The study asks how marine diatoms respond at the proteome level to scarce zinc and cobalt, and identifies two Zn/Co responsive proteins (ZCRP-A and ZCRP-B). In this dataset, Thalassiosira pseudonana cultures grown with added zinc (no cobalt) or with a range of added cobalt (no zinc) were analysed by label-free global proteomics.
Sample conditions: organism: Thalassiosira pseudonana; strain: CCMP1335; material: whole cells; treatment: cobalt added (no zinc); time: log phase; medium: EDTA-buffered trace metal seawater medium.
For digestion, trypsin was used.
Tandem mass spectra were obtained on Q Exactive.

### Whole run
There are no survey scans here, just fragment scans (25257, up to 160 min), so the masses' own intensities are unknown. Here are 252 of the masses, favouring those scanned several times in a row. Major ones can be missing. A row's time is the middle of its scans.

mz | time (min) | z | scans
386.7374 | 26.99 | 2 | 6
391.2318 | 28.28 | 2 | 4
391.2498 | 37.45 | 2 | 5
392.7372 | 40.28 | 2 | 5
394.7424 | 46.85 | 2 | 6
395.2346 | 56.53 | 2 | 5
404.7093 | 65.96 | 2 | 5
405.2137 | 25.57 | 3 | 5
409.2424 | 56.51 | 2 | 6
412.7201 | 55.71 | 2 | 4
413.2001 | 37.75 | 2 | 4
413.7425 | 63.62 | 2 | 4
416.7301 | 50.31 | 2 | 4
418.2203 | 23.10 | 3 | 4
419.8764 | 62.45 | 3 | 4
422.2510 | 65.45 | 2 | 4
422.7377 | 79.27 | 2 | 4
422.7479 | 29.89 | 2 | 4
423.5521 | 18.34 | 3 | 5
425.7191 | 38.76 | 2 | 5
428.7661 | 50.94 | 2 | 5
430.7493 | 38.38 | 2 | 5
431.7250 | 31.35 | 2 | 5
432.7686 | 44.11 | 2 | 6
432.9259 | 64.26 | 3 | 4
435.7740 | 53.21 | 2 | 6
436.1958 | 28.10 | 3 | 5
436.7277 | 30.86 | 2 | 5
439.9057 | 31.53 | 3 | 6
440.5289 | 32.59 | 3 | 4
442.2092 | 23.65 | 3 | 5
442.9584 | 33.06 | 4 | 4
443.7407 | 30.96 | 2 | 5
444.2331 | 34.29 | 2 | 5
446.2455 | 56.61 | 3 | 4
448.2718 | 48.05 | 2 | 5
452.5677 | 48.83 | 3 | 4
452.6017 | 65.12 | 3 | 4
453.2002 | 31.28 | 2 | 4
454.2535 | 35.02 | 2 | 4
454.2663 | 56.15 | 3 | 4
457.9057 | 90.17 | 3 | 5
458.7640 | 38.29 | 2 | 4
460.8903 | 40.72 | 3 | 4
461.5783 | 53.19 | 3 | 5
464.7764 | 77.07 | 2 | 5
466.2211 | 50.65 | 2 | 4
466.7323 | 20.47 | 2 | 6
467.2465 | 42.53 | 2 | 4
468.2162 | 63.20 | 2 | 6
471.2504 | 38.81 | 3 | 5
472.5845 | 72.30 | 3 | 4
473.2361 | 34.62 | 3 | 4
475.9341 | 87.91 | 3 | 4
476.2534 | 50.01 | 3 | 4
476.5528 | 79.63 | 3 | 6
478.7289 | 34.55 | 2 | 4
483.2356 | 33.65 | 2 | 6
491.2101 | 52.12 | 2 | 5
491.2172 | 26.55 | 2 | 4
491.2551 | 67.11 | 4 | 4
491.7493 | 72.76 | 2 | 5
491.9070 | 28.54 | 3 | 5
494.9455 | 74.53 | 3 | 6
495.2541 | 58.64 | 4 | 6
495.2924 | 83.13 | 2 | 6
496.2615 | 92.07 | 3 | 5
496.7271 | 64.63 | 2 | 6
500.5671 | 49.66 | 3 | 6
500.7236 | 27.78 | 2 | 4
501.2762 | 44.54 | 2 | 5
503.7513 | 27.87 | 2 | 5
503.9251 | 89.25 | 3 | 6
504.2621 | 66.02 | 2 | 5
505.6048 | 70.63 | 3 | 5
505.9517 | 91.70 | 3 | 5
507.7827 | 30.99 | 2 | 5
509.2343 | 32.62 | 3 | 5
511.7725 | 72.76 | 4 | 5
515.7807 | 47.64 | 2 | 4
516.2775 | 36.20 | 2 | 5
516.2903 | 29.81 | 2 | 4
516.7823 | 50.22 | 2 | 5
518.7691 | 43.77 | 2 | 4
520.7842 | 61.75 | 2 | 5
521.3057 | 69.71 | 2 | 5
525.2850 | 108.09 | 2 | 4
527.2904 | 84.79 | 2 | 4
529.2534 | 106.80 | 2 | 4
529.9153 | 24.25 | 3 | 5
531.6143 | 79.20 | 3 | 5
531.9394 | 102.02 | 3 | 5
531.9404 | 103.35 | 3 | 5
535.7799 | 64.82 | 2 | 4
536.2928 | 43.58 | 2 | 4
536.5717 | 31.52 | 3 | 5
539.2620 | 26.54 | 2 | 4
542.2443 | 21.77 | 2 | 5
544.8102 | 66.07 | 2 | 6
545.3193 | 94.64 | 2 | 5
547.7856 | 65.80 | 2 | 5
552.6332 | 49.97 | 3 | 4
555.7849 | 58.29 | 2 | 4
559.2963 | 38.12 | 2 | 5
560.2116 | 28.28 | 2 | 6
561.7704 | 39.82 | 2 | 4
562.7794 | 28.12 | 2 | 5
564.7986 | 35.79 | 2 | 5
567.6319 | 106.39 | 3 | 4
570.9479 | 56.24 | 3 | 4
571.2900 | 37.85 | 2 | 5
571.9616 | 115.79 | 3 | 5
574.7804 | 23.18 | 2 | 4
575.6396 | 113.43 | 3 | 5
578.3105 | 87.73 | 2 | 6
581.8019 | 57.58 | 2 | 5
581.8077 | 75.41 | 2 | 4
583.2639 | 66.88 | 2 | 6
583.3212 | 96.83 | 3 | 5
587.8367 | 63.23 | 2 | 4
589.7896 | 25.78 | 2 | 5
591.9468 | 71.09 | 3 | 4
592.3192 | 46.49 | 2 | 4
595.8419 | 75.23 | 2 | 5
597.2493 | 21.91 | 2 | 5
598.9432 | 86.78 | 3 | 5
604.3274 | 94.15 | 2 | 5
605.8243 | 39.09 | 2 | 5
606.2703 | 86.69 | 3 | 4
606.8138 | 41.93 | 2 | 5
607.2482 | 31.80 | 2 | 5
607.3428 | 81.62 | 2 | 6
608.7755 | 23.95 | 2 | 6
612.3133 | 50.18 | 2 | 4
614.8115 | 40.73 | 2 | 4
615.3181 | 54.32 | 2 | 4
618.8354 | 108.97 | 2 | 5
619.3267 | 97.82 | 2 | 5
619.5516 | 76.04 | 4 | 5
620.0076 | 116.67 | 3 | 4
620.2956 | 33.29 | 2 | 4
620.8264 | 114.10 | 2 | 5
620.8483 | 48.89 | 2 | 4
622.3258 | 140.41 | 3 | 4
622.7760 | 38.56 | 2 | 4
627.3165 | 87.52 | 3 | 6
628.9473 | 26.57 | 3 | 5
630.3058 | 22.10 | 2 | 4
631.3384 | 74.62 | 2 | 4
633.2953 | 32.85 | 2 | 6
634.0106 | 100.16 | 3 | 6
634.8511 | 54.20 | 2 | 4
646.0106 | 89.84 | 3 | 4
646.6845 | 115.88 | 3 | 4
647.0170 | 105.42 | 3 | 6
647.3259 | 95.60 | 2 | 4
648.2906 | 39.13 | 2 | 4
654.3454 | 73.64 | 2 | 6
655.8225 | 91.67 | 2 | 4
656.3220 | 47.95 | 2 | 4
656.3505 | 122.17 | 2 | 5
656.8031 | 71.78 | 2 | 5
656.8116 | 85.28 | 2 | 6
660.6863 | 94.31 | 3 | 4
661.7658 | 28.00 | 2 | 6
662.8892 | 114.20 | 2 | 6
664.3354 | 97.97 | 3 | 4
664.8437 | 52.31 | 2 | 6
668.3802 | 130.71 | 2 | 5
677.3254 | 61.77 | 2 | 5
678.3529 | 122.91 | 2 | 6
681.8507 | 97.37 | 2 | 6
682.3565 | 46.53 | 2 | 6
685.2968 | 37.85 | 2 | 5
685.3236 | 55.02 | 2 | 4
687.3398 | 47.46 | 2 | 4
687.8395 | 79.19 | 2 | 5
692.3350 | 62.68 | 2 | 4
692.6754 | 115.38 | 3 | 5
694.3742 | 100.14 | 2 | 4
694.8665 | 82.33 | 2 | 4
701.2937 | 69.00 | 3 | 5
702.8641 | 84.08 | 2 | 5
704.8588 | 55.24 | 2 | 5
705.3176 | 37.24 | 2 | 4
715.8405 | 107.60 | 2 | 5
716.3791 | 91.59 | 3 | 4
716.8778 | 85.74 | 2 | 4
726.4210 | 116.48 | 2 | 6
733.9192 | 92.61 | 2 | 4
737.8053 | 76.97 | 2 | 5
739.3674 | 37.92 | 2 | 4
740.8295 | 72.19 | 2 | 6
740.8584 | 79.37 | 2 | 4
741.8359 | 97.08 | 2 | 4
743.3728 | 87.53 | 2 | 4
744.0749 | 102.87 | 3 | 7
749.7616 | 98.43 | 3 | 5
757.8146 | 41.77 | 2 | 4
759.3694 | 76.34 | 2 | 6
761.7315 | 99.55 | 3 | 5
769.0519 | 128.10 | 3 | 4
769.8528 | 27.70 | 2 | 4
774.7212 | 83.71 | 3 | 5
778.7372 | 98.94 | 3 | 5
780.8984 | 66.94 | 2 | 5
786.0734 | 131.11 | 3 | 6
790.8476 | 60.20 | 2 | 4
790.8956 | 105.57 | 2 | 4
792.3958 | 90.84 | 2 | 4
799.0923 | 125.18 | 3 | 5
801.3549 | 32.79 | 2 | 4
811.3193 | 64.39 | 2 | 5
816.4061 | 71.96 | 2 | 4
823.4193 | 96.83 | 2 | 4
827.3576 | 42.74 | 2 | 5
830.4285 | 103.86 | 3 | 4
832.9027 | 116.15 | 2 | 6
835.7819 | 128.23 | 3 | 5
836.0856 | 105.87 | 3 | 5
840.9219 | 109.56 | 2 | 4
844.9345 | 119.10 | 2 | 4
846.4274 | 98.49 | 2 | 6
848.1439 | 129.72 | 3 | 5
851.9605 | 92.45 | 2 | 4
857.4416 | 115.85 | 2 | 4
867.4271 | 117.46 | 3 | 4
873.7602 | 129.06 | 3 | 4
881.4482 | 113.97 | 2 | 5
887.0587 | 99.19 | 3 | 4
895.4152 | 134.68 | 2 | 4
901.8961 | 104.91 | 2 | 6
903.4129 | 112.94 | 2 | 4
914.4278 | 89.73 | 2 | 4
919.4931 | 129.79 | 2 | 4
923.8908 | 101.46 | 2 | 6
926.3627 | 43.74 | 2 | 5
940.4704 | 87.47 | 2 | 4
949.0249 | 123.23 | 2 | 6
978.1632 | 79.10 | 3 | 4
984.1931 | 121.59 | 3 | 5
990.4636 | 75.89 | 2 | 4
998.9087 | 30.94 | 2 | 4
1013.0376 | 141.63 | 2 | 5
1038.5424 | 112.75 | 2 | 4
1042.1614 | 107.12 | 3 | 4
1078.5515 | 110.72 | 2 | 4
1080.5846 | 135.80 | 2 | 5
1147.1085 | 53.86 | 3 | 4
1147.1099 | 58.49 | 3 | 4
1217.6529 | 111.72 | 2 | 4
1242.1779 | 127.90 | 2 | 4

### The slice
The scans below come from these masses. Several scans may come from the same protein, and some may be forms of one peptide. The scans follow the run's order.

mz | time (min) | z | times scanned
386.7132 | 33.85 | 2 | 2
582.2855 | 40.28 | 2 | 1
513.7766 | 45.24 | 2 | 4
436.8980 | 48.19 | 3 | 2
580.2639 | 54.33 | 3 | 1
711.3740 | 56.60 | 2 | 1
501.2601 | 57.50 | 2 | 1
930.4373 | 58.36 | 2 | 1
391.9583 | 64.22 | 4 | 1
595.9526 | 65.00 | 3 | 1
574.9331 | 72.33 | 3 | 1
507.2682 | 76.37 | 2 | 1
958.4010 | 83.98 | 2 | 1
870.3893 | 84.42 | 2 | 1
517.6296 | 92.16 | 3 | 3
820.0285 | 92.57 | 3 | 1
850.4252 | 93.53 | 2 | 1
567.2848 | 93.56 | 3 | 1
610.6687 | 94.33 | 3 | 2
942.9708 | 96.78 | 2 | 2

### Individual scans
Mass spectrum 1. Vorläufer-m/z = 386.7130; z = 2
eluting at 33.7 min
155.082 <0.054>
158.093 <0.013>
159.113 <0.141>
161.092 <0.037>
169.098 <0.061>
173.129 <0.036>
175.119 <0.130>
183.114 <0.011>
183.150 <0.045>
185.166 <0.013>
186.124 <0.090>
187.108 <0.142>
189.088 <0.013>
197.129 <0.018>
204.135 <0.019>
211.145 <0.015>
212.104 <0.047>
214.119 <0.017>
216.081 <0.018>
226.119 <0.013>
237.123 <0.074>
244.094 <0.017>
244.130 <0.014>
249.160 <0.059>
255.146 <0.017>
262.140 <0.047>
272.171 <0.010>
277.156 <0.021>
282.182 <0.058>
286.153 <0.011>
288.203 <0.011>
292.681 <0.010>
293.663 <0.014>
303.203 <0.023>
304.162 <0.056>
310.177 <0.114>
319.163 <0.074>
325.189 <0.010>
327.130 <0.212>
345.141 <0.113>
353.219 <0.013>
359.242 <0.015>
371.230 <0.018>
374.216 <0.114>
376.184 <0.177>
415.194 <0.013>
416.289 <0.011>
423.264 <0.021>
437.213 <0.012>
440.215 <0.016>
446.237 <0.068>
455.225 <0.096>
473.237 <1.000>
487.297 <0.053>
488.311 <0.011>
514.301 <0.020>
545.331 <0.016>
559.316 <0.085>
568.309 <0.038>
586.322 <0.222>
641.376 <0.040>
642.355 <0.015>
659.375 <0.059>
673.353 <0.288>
Leading candidate: VSLPGGDK
Reliability: almost certain
Protein: Nucleoside-diphosphate kinase (THAPSDRAFT_2386, B8BU77, Thalassiosira pseudonana)
Peak assignments: 155.082 = int. PG, 159.113 = a2, 169.098 = b2-H2O, 183.150 = int. LP-CO, 187.108 = b2, 211.145 = int. LP, 212.104 = int. PGG, 237.123 = y5²⁺, 244.130 = y2-H2O, 262.140 = y2, 282.182 = b3-H2O, 293.663 = y6²⁺, 319.163 = y3, 325.189 = int. LPGG, 327.130 = int. PGGD, 376.184 = y4, 455.225 = y5-H2O, 473.237 = y5, 568.309 = y6-H2O, 586.322 = y6, 673.353 = y7

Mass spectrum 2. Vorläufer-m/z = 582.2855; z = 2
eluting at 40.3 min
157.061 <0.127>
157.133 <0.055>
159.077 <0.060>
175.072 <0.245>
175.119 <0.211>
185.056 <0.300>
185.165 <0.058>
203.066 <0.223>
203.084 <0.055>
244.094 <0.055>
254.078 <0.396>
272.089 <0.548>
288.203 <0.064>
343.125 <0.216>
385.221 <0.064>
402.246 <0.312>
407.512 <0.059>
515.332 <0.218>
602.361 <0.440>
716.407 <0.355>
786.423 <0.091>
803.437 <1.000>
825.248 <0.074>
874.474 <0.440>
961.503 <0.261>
Leading candidate: DSSASNSINLR
Reliability: almost certain
Protein: LMBR1-like membrane protein (THAPSDRAFT_27986, B8BZW6, Thalassiosira pseudonana)
Peak assignments: 159.077 = int. SA, 175.072 = a2, 175.119 = y1, 185.056 = b2-H2O, 203.066 = b2, 272.089 = b3-H2O, 288.203 = y2, 343.125 = b4-H2O, 385.221 = y3-NH3, 402.246 = y3, 515.332 = y4, 602.361 = y5, 716.407 = y6, 803.437 = y7, 874.474 = y8, 961.503 = y9

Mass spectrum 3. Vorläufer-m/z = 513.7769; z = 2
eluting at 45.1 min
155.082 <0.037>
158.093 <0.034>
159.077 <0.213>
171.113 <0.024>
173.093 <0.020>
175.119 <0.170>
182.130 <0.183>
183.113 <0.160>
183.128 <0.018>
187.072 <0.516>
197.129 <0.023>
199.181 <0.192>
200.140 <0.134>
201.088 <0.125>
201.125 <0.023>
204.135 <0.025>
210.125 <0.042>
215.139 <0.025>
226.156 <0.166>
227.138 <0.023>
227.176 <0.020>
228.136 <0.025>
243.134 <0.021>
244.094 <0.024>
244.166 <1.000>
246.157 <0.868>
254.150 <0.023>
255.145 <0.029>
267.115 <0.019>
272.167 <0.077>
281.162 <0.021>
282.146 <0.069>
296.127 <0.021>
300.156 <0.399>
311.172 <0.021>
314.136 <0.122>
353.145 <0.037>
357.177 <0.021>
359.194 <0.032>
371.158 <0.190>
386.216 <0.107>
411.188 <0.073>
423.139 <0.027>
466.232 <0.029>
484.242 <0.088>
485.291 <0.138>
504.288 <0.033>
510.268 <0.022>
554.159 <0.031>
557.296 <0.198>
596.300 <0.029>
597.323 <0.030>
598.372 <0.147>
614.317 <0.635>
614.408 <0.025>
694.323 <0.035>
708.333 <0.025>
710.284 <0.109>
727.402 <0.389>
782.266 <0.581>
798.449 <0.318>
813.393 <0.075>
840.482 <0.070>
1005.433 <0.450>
Leading candidate: GELLGPTDPK
Reliability: almost certain
Protein: Nucleoside-diphosphate kinase (THAPSDRAFT_2386, B8BU77, Thalassiosira pseudonana)
Peak assignments: 155.082 = int. GP, 159.077 = a2, 171.113 = int. LG, 187.072 = b2, 199.181 = int. LL-CO, 215.139 = int. EL-CO, 226.156 = y2-H2O, 227.138 = y2-NH3, 227.176 = int. LL, 243.134 = int. EL, 244.166 = y2, 282.146 = b3-H2O, 296.127 = int. PTD-H2O, 300.156 = b3, 314.136 = int. PTD, 359.194 = y3, 371.158 = int. GPTD, 411.188 = int. PTDP, 557.296 = y5, 596.300 = y6-H2O, 614.317 = y6, 727.402 = y7, 840.482 = y8

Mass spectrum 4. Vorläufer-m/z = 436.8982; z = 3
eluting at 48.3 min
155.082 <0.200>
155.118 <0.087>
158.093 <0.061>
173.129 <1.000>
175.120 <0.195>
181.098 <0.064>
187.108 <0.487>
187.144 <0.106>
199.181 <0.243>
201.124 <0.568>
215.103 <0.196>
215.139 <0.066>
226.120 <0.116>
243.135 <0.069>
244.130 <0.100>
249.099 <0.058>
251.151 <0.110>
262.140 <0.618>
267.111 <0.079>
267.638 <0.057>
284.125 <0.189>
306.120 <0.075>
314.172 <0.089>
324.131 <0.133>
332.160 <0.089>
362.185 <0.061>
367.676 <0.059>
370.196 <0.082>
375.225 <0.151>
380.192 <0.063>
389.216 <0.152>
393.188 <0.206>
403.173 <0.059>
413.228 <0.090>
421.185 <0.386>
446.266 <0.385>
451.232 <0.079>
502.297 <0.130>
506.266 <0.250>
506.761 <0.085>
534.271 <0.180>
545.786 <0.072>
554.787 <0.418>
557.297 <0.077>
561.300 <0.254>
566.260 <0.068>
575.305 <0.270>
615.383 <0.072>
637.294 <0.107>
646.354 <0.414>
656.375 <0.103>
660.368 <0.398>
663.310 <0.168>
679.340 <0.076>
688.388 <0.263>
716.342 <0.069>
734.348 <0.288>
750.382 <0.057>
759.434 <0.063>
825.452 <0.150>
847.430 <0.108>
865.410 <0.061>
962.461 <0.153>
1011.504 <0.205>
Leading candidate: VTPGEHLEALDK
Reliability: almost certain
Protein: Transmembrane 9 superfamily member (THAPSDRAFT_268775, B8C0G7, Thalassiosira pseudonana)
Peak assignments: 155.082 = int. PG, 173.129 = a2, 201.124 = b2, 215.139 = int. LE-CO, 243.135 = int. LE, 244.130 = y2-H2O, 249.099 = int. EH-H2O, 251.151 = int. HL, 262.140 = y2, 267.111 = int. EH, 284.125 = int. PGE, 306.120 = int. GEH-H2O, 314.172 = int. LEA, 324.131 = int. GEH, 362.185 = int. EHL-H2O, 370.196 = y10³⁺, 375.225 = y3, 380.192 = int. EHL, 413.228 = y7²⁺, 421.185 = int. PGEH, 446.266 = y4, 451.232 = int. HLEA, 534.271 = int. PGEHL, 545.786 = y10-H2O²⁺, 554.787 = y10²⁺, 557.297 = y5-H2O, 575.305 = y5, 663.310 = int. PGEHLE, 688.388 = y6, 825.452 = y7, 1011.504 = y9

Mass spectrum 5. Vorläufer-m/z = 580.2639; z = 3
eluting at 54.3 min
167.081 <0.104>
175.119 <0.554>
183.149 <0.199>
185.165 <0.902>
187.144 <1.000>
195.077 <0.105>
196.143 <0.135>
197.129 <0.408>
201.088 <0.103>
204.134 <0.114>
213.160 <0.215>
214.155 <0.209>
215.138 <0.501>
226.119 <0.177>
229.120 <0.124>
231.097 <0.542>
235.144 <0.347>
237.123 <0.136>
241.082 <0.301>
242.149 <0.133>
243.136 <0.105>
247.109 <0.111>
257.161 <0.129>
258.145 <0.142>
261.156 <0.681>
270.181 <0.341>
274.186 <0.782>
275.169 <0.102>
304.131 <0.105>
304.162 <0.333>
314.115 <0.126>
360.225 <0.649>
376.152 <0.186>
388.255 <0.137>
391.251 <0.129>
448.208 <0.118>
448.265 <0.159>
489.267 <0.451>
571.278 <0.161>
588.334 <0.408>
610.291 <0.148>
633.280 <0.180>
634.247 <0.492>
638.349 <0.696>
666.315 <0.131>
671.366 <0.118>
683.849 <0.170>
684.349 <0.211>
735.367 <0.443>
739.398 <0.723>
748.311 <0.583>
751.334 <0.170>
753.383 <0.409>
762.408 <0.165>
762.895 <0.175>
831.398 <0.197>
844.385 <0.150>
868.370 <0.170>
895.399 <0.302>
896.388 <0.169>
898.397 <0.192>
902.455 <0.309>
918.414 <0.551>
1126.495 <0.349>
Leading candidate: DKEC[Carbamidomethyl]TPLC[Carbamidomethyl]M[Oxidation]VEVGGK
Reliability: almost certain
Protein: Transmembrane 9 superfamily member (THAPSDRAFT_268775, B8C0G7, Thalassiosira pseudonana)
Peak assignments: 204.134 = y2, 226.119 = b2-H2O, 261.156 = y3, 360.225 = y4, 376.152 = int. M[Oxidation]VE, 448.208 = y8²⁺, 489.267 = y5, 588.334 = y6, 634.247 = b5, 735.367 = y7, 831.398 = y8-CH4SO, 844.385 = b7, 895.399 = y8

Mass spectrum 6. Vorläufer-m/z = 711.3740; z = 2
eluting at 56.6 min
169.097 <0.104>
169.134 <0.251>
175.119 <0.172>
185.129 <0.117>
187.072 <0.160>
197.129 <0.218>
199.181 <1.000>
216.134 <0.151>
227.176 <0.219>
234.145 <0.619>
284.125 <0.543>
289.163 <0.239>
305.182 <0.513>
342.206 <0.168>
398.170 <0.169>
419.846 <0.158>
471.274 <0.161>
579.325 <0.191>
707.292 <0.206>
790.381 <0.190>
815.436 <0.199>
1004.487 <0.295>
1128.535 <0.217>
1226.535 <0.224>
Leading candidate: LIDQHYYAIASK
Reliability: almost certain
Protein: Nucleoside-diphosphate kinase (THAPSDRAFT_2386, B8BU77, Thalassiosira pseudonana)
Peak assignments: 185.129 = int. AI, 199.181 = a2, 216.134 = y2-H2O, 227.176 = b2, 234.145 = y2, 305.182 = y3, 342.206 = b3, 398.170 = int. YYA, 815.436 = y7, 1004.487 = b8

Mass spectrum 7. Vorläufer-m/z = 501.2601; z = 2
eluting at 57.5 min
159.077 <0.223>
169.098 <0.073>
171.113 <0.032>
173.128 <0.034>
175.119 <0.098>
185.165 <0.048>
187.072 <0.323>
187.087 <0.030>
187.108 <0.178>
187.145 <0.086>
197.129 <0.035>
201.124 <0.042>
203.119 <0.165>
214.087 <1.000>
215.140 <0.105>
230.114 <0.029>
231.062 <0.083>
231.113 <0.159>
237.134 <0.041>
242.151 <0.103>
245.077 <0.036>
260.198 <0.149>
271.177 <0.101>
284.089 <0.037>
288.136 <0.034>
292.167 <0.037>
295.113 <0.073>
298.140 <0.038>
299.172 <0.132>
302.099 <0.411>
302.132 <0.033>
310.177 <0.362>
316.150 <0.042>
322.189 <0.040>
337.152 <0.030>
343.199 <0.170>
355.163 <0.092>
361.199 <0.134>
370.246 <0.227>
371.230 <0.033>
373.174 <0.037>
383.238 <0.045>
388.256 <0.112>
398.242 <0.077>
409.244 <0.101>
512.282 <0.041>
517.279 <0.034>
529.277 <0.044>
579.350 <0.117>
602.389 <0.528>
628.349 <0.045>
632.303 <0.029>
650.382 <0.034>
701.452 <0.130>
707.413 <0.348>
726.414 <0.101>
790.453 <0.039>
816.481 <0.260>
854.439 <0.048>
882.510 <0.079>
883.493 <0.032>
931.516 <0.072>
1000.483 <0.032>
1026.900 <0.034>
Leading candidate: FM[Oxidation]GAGLVYK
Reliability: highly likely
Protein: Receptor expression-enhancing protein (THAPSDRAFT_33242, B8BYM4, Thalassiosira pseudonana)
Peak assignments: 231.113 = b2-CH4SO, 288.136 = b3-CH4SO, 292.167 = y2-H2O, 295.113 = b2, 310.177 = y2, 409.244 = y3, 529.277 = b6-CH4SO, 579.350 = y5, 628.349 = b7-CH4SO, 650.382 = y6, 707.413 = y7, 854.439 = y8

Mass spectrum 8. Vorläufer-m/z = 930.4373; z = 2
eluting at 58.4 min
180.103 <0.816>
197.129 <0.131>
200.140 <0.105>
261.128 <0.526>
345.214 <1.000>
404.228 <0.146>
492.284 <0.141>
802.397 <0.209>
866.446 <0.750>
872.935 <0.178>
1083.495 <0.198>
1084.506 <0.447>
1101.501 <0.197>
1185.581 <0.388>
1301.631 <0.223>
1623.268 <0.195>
Leading candidate: LM[Oxidation]GQTQTM[Oxidation]APYNFPTK
Reliability: highly likely
Protein: Transmembrane 9 superfamily member (THAPSDRAFT_268775, B8C0G7, Thalassiosira pseudonana)
Peak assignments: 197.129 = b2-CH4SO, 261.128 = b2, 345.214 = y3, 492.284 = y4, 866.446 = y7, 1084.506 = y9, 1185.581 = y10

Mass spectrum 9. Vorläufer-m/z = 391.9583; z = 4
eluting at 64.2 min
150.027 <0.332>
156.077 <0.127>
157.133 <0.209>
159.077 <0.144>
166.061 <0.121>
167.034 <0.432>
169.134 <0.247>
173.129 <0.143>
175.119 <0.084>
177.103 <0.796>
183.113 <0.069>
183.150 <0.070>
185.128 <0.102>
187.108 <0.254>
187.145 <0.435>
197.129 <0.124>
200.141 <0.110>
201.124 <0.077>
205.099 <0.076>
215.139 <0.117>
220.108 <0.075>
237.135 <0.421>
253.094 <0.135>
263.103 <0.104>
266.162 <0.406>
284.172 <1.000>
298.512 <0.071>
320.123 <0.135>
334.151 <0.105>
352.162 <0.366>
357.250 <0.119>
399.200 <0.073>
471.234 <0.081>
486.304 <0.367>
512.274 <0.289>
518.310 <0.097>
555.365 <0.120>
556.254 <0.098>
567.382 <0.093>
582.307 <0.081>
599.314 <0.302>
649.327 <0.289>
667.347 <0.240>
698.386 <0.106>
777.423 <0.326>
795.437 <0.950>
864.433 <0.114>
Leading candidate: ITGFDVHPVSIDHK
Reliability: almost certain
Protein: Transmembrane 9 superfamily member (THAPSDRAFT_268775, B8C0G7, Thalassiosira pseudonana)
Peak assignments: 187.145 = a2, 197.129 = b2-H2O, 215.139 = b2, 266.162 = y2-H2O, 284.172 = y2, 320.123 = int. GFD, 352.162 = int. DVH, 399.200 = y3, 512.274 = int. PVSID, 599.314 = y5, 649.327 = int. PVSIDH, 698.386 = y6, 777.423 = y7-H2O, 795.437 = y7

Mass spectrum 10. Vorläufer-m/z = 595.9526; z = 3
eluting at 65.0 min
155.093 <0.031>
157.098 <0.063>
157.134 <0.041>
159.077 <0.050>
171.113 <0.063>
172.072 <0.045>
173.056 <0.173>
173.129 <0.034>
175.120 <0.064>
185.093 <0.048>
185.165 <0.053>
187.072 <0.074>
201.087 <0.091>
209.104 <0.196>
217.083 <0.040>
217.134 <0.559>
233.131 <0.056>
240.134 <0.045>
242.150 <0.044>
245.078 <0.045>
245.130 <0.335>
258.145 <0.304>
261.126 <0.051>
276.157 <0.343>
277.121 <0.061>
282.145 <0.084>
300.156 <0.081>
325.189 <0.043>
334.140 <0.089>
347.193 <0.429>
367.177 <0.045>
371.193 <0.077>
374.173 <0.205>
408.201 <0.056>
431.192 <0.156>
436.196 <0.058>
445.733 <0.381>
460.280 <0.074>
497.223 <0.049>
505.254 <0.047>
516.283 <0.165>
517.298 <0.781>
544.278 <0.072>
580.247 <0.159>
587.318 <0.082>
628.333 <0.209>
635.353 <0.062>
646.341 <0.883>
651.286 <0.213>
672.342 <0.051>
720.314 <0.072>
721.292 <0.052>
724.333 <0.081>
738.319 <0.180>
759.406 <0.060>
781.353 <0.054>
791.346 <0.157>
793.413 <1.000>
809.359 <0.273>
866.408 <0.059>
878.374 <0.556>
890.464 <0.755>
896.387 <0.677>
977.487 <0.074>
Leading candidate: GDNGVHASASPFEGLAEK
Reliability: almost certain
Protein: Nucleoside-diphosphate kinase (THAPSDRAFT_2386, B8BU77, Thalassiosira pseudonana)
Peak assignments: 157.098 = int. GV, 159.077 = int. AS, 171.113 = int. GL, 172.072 = int. NG, 173.056 = b2, 185.093 = int. SP, 187.072 = int. EG, 201.087 = int. AE, 209.104 = int. HA, 217.134 = int. PF-CO, 242.150 = int. GLA, 245.130 = int. PF, 258.145 = y2-H2O, 276.157 = y2, 277.121 = int. FE, 282.145 = int. EGL-H2O, 300.156 = int. EGL, 334.140 = int. FEG, 347.193 = y3, 371.193 = int. EGLA, 374.173 = int. PFE, 408.201 = int. NGVH, 431.192 = int. PFEG, 445.733 = y8²⁺, 460.280 = y4, 497.223 = b11²⁺, 517.298 = y5, 544.278 = int. PFEGL, 580.247 = b6, 628.333 = y6-H2O, 646.341 = y6, 651.286 = b7, 672.342 = y13²⁺, 720.314 = b8-H2O, 721.292 = b8-NH3, 738.319 = b8, 791.346 = b9-H2O, 793.413 = y7, 809.359 = b9, 878.374 = b10-H2O, 890.464 = y8, 896.387 = b10, 977.487 = y9

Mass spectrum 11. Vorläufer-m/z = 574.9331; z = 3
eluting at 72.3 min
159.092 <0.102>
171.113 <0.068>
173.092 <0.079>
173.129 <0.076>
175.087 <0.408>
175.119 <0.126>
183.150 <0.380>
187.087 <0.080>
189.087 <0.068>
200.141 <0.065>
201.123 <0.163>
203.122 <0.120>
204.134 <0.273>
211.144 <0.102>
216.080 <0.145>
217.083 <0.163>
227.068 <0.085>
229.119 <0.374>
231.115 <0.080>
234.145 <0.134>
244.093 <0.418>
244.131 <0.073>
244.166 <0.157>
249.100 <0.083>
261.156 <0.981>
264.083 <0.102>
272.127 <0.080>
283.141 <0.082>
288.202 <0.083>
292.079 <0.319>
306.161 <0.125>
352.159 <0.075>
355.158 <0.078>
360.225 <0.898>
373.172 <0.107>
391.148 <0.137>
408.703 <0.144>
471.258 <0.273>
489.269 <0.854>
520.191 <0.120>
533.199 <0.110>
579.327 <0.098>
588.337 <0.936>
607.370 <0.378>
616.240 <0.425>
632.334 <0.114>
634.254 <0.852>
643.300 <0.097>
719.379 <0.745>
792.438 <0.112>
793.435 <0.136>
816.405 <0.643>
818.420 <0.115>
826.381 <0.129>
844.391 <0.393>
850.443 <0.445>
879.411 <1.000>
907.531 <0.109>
Relative to scan 5, the neutral mass is about 15.99 Da lighter. Recurring here: that scan's b5, b7, y2, y3, y4, y5 and y6. Shifted by that mass: that scan's y7 to 719.379, y8 to 879.411.
Leading candidate: DKEC[Carbamidomethyl]TPLC[Carbamidomethyl]MVEVGGK
Reliability: almost certain
Protein: Transmembrane 9 superfamily member (THAPSDRAFT_268775, B8C0G7, Thalassiosira pseudonana)
Peak assignments: 183.150 = int. PL-CO, 187.087 = b3²⁺, 201.123 = int. VE-CO, 203.122 = int. MV-CO, 204.134 = y2, 211.144 = int. PL, 229.119 = int. VE, 231.115 = int. MV, 244.131 = b2, 261.156 = y3, 264.083 = int. C[Carbamidomethyl]M-CO, 292.079 = int. C[Carbamidomethyl]M, 355.158 = b3-H2O, 360.225 = y4, 373.172 = b3, 391.148 = int. C[Carbamidomethyl]MV, 471.258 = y5-H2O, 489.269 = y5, 520.191 = int. C[Carbamidomethyl]MVE, 533.199 = b4, 588.337 = y6, 616.240 = b5-H2O, 634.254 = b5, 719.379 = y7, 826.381 = b7-H2O, 844.391 = b7, 879.411 = y8

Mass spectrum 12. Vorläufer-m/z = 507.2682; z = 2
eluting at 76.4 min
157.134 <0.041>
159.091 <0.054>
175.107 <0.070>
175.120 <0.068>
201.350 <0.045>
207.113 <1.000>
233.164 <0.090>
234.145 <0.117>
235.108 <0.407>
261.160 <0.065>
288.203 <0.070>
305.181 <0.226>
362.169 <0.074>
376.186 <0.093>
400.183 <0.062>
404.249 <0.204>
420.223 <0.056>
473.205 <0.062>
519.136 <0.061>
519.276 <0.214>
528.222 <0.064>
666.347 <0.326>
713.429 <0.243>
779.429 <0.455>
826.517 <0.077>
Leading candidate: AYLFDVASK
Reliability: almost certain
Protein: Uncharacterized protein (THAPSDRAFT_28523, B8C5B3, Thalassiosira pseudonana)
Peak assignments: 207.113 = a2, 233.164 = int. LF-CO, 234.145 = y2, 235.108 = b2, 261.160 = int. LF, 305.181 = y3, 362.169 = int. FDV, 376.186 = int. LFD, 404.249 = y4, 519.276 = y5, 666.347 = y6, 779.429 = y7

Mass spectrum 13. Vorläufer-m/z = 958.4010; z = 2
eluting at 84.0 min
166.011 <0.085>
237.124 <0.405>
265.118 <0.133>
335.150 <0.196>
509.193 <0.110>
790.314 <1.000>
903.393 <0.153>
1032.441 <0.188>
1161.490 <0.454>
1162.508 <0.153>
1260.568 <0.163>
Leading candidate: TYEDFVEELPENDC[Carbamidomethyl]R
Reliability: almost certain
Protein: The actin binding protein cofilin-like protein (THAPSDRAFT_4830, B8C0E9, Thalassiosira pseudonana)
Peak assignments: 237.124 = a2, 265.118 = b2, 335.150 = y2, 509.193 = b4, 790.314 = y6, 903.393 = y7, 1032.441 = y8, 1161.490 = y9, 1260.568 = y10

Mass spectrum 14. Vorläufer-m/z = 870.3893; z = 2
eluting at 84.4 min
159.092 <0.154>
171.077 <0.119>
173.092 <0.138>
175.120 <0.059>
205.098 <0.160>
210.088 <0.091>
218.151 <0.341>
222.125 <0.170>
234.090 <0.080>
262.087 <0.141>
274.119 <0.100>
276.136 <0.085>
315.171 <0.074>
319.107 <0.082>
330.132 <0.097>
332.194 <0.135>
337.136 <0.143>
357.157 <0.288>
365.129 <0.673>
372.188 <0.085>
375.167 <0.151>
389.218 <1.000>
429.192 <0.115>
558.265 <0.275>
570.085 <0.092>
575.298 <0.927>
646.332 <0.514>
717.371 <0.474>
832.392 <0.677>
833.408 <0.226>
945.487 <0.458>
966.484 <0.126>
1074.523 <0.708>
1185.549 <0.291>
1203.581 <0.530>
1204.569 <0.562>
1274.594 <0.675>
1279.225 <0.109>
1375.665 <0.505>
Leading candidate: FGC[Carbamidomethyl]TAEELDAAWGNAK
Reliability: almost certain
Protein: Nucleoside-diphosphate kinase (THAPSDRAFT_2386, B8BU77, Thalassiosira pseudonana)
Peak assignments: 159.092 = Imm-W, 173.092 = int. TA, 205.098 = b2, 218.151 = y2, 234.090 = int. C[Carbamidomethyl]T-CO, 262.087 = int. C[Carbamidomethyl]T, 315.171 = y3-NH3, 319.107 = int. GC[Carbamidomethyl]T, 330.132 = int. AEE, 332.194 = y3, 337.136 = a3, 365.129 = b3, 372.188 = y4-NH3, 389.218 = y4, 429.192 = int. AWGN, 558.265 = y5-NH3, 575.298 = y5, 646.332 = y6, 717.371 = y7, 832.392 = y8, 945.487 = y9, 1074.523 = y10, 1185.549 = y11-H2O, 1203.581 = y11, 1274.594 = y12, 1375.665 = y13

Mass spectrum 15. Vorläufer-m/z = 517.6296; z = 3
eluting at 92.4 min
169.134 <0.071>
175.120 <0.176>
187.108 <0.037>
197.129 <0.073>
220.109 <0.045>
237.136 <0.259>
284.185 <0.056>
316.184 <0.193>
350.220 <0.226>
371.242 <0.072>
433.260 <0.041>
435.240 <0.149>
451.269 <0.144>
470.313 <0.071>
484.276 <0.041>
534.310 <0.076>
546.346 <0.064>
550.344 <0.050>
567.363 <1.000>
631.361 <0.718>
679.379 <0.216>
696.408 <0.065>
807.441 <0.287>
Leading candidate: VHLTLDQLPVLM[Oxidation]R
Reliability: almost certain
Protein: Transmembrane 9 superfamily member (THAPSDRAFT_268775, B8C0G7, Thalassiosira pseudonana)
Peak assignments: 169.134 = int. PV-CO, 175.120 = y1, 197.129 = int. PV, 237.136 = b2, 284.185 = y5-CH4SO²⁺, 316.184 = y5²⁺, 350.220 = b3, 371.242 = y3-CH4SO, 433.260 = b4-H2O, 435.240 = y3, 451.269 = b4, 470.313 = y4-CH4SO, 534.310 = y4, 546.346 = b5-H2O, 567.363 = y5-CH4SO, 631.361 = y5, 679.379 = b6, 807.441 = b7

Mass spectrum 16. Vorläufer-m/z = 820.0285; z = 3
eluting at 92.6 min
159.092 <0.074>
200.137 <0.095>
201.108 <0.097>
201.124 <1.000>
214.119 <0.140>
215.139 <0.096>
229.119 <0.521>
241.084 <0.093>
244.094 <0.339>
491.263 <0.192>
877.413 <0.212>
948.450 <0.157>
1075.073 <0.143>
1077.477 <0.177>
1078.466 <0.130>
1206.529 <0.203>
Leading candidate: DIAGYNEM[Oxidation]QTLEEAQEETGWK
Reliability: highly likely
Protein: Transmembrane 9 superfamily member (THAPSDRAFT_268775, B8C0G7, Thalassiosira pseudonana)
Peak assignments: 159.092 = Imm-W, 201.124 = a2, 215.139 = int. TL, 229.119 = b2, 244.094 = int. NE, 491.263 = y4, 877.413 = y7, 948.450 = y8, 1077.477 = y9, 1206.529 = y10

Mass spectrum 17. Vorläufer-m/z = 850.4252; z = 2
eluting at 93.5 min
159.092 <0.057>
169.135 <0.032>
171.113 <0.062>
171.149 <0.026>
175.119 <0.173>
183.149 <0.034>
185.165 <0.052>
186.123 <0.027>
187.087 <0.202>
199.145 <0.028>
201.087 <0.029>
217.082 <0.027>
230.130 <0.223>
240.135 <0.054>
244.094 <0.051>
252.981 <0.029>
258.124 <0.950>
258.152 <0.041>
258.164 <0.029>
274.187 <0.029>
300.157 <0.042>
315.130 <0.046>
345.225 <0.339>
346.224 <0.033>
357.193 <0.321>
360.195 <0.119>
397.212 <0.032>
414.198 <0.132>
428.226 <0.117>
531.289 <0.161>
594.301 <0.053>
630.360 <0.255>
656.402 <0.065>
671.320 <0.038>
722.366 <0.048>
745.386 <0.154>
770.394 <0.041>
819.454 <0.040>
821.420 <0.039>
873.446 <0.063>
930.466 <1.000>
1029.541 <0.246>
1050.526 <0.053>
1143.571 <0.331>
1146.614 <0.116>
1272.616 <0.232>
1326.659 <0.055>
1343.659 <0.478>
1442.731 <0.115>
Leading candidate: AWVAENVGQDVADAVR
Reliability: almost certain
Protein: Triosephosphate isomerase (TPI2, B5YLS7, Thalassiosira pseudonana)
Peak assignments: 159.092 = Imm-W, 171.113 = int. VA, 175.119 = y1, 201.087 = int. AE, 230.130 = a2, 244.094 = int. EN, 258.124 = b2, 274.187 = y2, 300.157 = int. VAE, 315.130 = int. AEN, 345.225 = y3, 357.193 = b3, 414.198 = int. VAEN, 428.226 = b4, 531.289 = y5, 630.360 = y6, 671.320 = b6, 745.386 = y7, 770.394 = b7, 873.446 = y8, 930.466 = y9, 1029.541 = y10, 1143.571 = y11, 1272.616 = y12, 1343.659 = y13, 1442.731 = y14

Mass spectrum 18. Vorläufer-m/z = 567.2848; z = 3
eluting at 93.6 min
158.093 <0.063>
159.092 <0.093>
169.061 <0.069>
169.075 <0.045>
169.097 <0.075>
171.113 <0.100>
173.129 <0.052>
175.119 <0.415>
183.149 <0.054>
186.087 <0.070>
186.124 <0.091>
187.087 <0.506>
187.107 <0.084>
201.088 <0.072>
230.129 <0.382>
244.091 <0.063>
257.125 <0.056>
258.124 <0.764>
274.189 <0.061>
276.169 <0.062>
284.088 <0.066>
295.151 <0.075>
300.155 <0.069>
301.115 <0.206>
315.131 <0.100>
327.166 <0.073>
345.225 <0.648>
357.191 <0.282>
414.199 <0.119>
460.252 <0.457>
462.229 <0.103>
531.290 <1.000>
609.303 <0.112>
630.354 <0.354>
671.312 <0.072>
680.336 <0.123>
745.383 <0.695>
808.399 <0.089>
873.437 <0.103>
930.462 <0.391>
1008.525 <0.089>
Same neutral mass as scan 17, in a different charge state and at about the same time. Shared peaks include that scan's y1, y2, y3, y5, y6, y7, y8 and y9.
Leading candidate: AWVAENVGQDVADAVR
Reliability: almost certain
Protein: Triosephosphate isomerase (TPI2, B5YLS7, Thalassiosira pseudonana)
Peak assignments: 158.093 = y1-NH3, 159.092 = Imm-W, 171.113 = int. VA, 175.119 = y1, 186.087 = int. GQ, 201.088 = int. AE, 230.129 = a2, 244.091 = int. EN, 258.124 = b2, 274.189 = y2, 300.155 = int. VAE, 301.115 = int. GQD, 315.131 = int. AEN, 345.225 = y3, 357.191 = b3, 414.199 = int. VAEN, 460.252 = y4, 531.290 = y5, 630.354 = y6, 671.312 = b6, 745.383 = y7, 873.437 = y8, 930.462 = y9

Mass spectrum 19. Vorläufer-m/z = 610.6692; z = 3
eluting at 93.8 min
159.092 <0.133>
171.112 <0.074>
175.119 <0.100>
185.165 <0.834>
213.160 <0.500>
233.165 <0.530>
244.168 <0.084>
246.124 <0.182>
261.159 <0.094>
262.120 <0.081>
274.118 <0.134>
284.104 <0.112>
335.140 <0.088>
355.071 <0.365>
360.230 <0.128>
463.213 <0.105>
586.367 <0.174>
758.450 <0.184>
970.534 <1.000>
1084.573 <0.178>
Leading candidate: LVFISWNPDTASVRPK
Reliability: highly likely
Protein: The actin binding protein cofilin-like protein (THAPSDRAFT_4830, B8C0E9, Thalassiosira pseudonana)
Peak assignments: 159.092 = Imm-W, 185.165 = a2, 213.160 = b2, 233.165 = int. FI-CO, 244.168 = y2, 246.124 = int. SW-CO, 261.159 = int. FI, 274.118 = int. SW, 360.230 = b3, 586.367 = y5, 758.450 = y7, 970.534 = y9, 1084.573 = y10

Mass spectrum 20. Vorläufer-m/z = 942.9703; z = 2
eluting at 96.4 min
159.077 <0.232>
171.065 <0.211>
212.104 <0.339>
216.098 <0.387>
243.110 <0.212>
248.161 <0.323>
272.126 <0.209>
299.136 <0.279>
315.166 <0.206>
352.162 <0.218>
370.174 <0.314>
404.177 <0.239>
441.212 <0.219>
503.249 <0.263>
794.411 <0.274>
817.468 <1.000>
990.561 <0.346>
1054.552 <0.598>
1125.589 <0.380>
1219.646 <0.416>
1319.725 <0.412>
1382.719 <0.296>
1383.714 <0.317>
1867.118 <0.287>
Leading candidate: TSTNVEQAFLTM[Oxidation]ASQIK
Reliability: highly likely
Protein: Ypt1-like rab-type small G protein (THAPSDRAFT_22792, B8C362, Thalassiosira pseudonana)
Peak assignments: 272.126 = b3-H2O, 315.166 = int. TNV, 404.177 = b4, 503.249 = b5, 794.411 = y7, 990.561 = y9-CH4SO, 1054.552 = y9, 1125.589 = y10, 1382.719 = y12, 1383.714 = y12 M+1

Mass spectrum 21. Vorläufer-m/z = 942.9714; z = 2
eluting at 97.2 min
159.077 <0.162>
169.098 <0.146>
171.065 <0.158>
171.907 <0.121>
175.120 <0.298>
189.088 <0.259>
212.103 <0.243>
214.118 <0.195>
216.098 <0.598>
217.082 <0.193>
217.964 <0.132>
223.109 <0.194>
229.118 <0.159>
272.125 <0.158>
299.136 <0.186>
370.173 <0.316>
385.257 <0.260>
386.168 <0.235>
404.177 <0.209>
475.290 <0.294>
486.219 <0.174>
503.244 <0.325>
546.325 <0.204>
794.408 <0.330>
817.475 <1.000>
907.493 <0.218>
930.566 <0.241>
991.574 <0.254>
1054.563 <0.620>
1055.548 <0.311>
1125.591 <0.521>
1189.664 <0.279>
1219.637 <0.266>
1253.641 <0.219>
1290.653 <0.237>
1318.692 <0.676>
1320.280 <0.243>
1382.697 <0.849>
The same precursor as scan 20. Shared peaks include scan 20's b4, b5, y7, y9, y10 and y12.
Leading candidate: TSTNVEQAFLTM[Oxidation]ASQIK
Reliability: almost certain
Protein: Ypt1-like rab-type small G protein (THAPSDRAFT_22792, B8C362, Thalassiosira pseudonana)
Peak assignments: 159.077 = int. AS, 189.088 = b2, 214.118 = int. NV, 216.098 = int. TN, 229.118 = int. VE, 272.125 = b3-H2O, 386.168 = b4-H2O, 404.177 = b4, 475.290 = y4, 486.219 = b5-NH3, 503.244 = b5, 546.325 = y5, 794.408 = y7, 907.493 = y8, 1054.563 = y9, 1125.591 = y10, 1189.664 = y11-CH4SO, 1253.641 = y11, 1318.692 = y12-CH4SO, 1382.697 = y12

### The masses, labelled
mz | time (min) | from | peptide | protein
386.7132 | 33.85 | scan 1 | VSLPGGDK | Nucleoside-diphosphate kinase (B8BU77)
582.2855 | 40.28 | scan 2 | DSSASNSINLR | LMBR1-like membrane protein (B8BZW6)
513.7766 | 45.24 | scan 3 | GELLGPTDPK | Nucleoside-diphosphate kinase (B8BU77)
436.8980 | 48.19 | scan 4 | VTPGEHLEALDK | Transmembrane 9 superfamily member (B8C0G7)
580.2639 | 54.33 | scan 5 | DKEC[Carbamidomethyl]TPLC[Carbamidomethyl]M[Oxidation]VEVGGK | Transmembrane 9 superfamily member (B8C0G7)
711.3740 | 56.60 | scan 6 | LIDQHYYAIASK | Nucleoside-diphosphate kinase (B8BU77)
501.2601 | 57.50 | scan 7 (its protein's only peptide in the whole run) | FM[Oxidation]GAGLVYK | Receptor expression-enhancing protein (B8BYM4) (rests on one peptide)
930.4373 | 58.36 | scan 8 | LM[Oxidation]GQTQTM[Oxidation]APYNFPTK | Transmembrane 9 superfamily member (B8C0G7)
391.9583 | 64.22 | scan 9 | ITGFDVHPVSIDHK | Transmembrane 9 superfamily member (B8C0G7)
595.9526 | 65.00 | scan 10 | GDNGVHASASPFEGLAEK | Nucleoside-diphosphate kinase (B8BU77)
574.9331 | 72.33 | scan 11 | DKEC[Carbamidomethyl]TPLC[Carbamidomethyl]MVEVGGK | Transmembrane 9 superfamily member (B8C0G7)
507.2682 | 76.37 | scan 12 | AYLFDVASK | Uncharacterized protein (B8C5B3)
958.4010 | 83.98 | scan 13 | TYEDFVEELPENDC[Carbamidomethyl]R | The actin binding protein cofilin-like protein (B8C0E9)
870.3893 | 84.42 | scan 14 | FGC[Carbamidomethyl]TAEELDAAWGNAK | Nucleoside-diphosphate kinase (B8BU77)
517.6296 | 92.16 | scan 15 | VHLTLDQLPVLM[Oxidation]R | Transmembrane 9 superfamily member (B8C0G7)
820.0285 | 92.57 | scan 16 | DIAGYNEM[Oxidation]QTLEEAQEETGWK | Transmembrane 9 superfamily member (B8C0G7)
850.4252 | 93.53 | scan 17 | AWVAENVGQDVADAVR | TPI2
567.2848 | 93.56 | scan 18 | AWVAENVGQDVADAVR | TPI2
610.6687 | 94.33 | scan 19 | LVFISWNPDTASVRPK | The actin binding protein cofilin-like protein (B8C0E9)
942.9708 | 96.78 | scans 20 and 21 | TSTNVEQAFLTM[Oxidation]ASQIK | Ypt1-like rab-type small G protein (B8C362)

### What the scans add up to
- Scans 1, 3, 6, 10 and 14: 5 peptides of Nucleoside-diphosphate kinase (THAPSDRAFT_2386, B8BU77, Thalassiosira pseudonana). These scans cover residues 81-92, 135-150, 210-219, 246-263 and 299-306 of its 336 residues.
- Scans 4, 5, 8, 9, 11, 15 and 16: 6 peptides of Transmembrane 9 superfamily member (THAPSDRAFT_268775, B8C0G7, Thalassiosira pseudonana). These scans cover residues 51-66, 68-82, 97-109, 162-175, 182-193 and 279-299 of its 614 residues.
- Scans 13 and 19: 2 peptides of The actin binding protein cofilin-like protein (THAPSDRAFT_4830, B8C0E9, Thalassiosira pseudonana). These scans cover residues 51-65 and 84-99 of its 142 residues.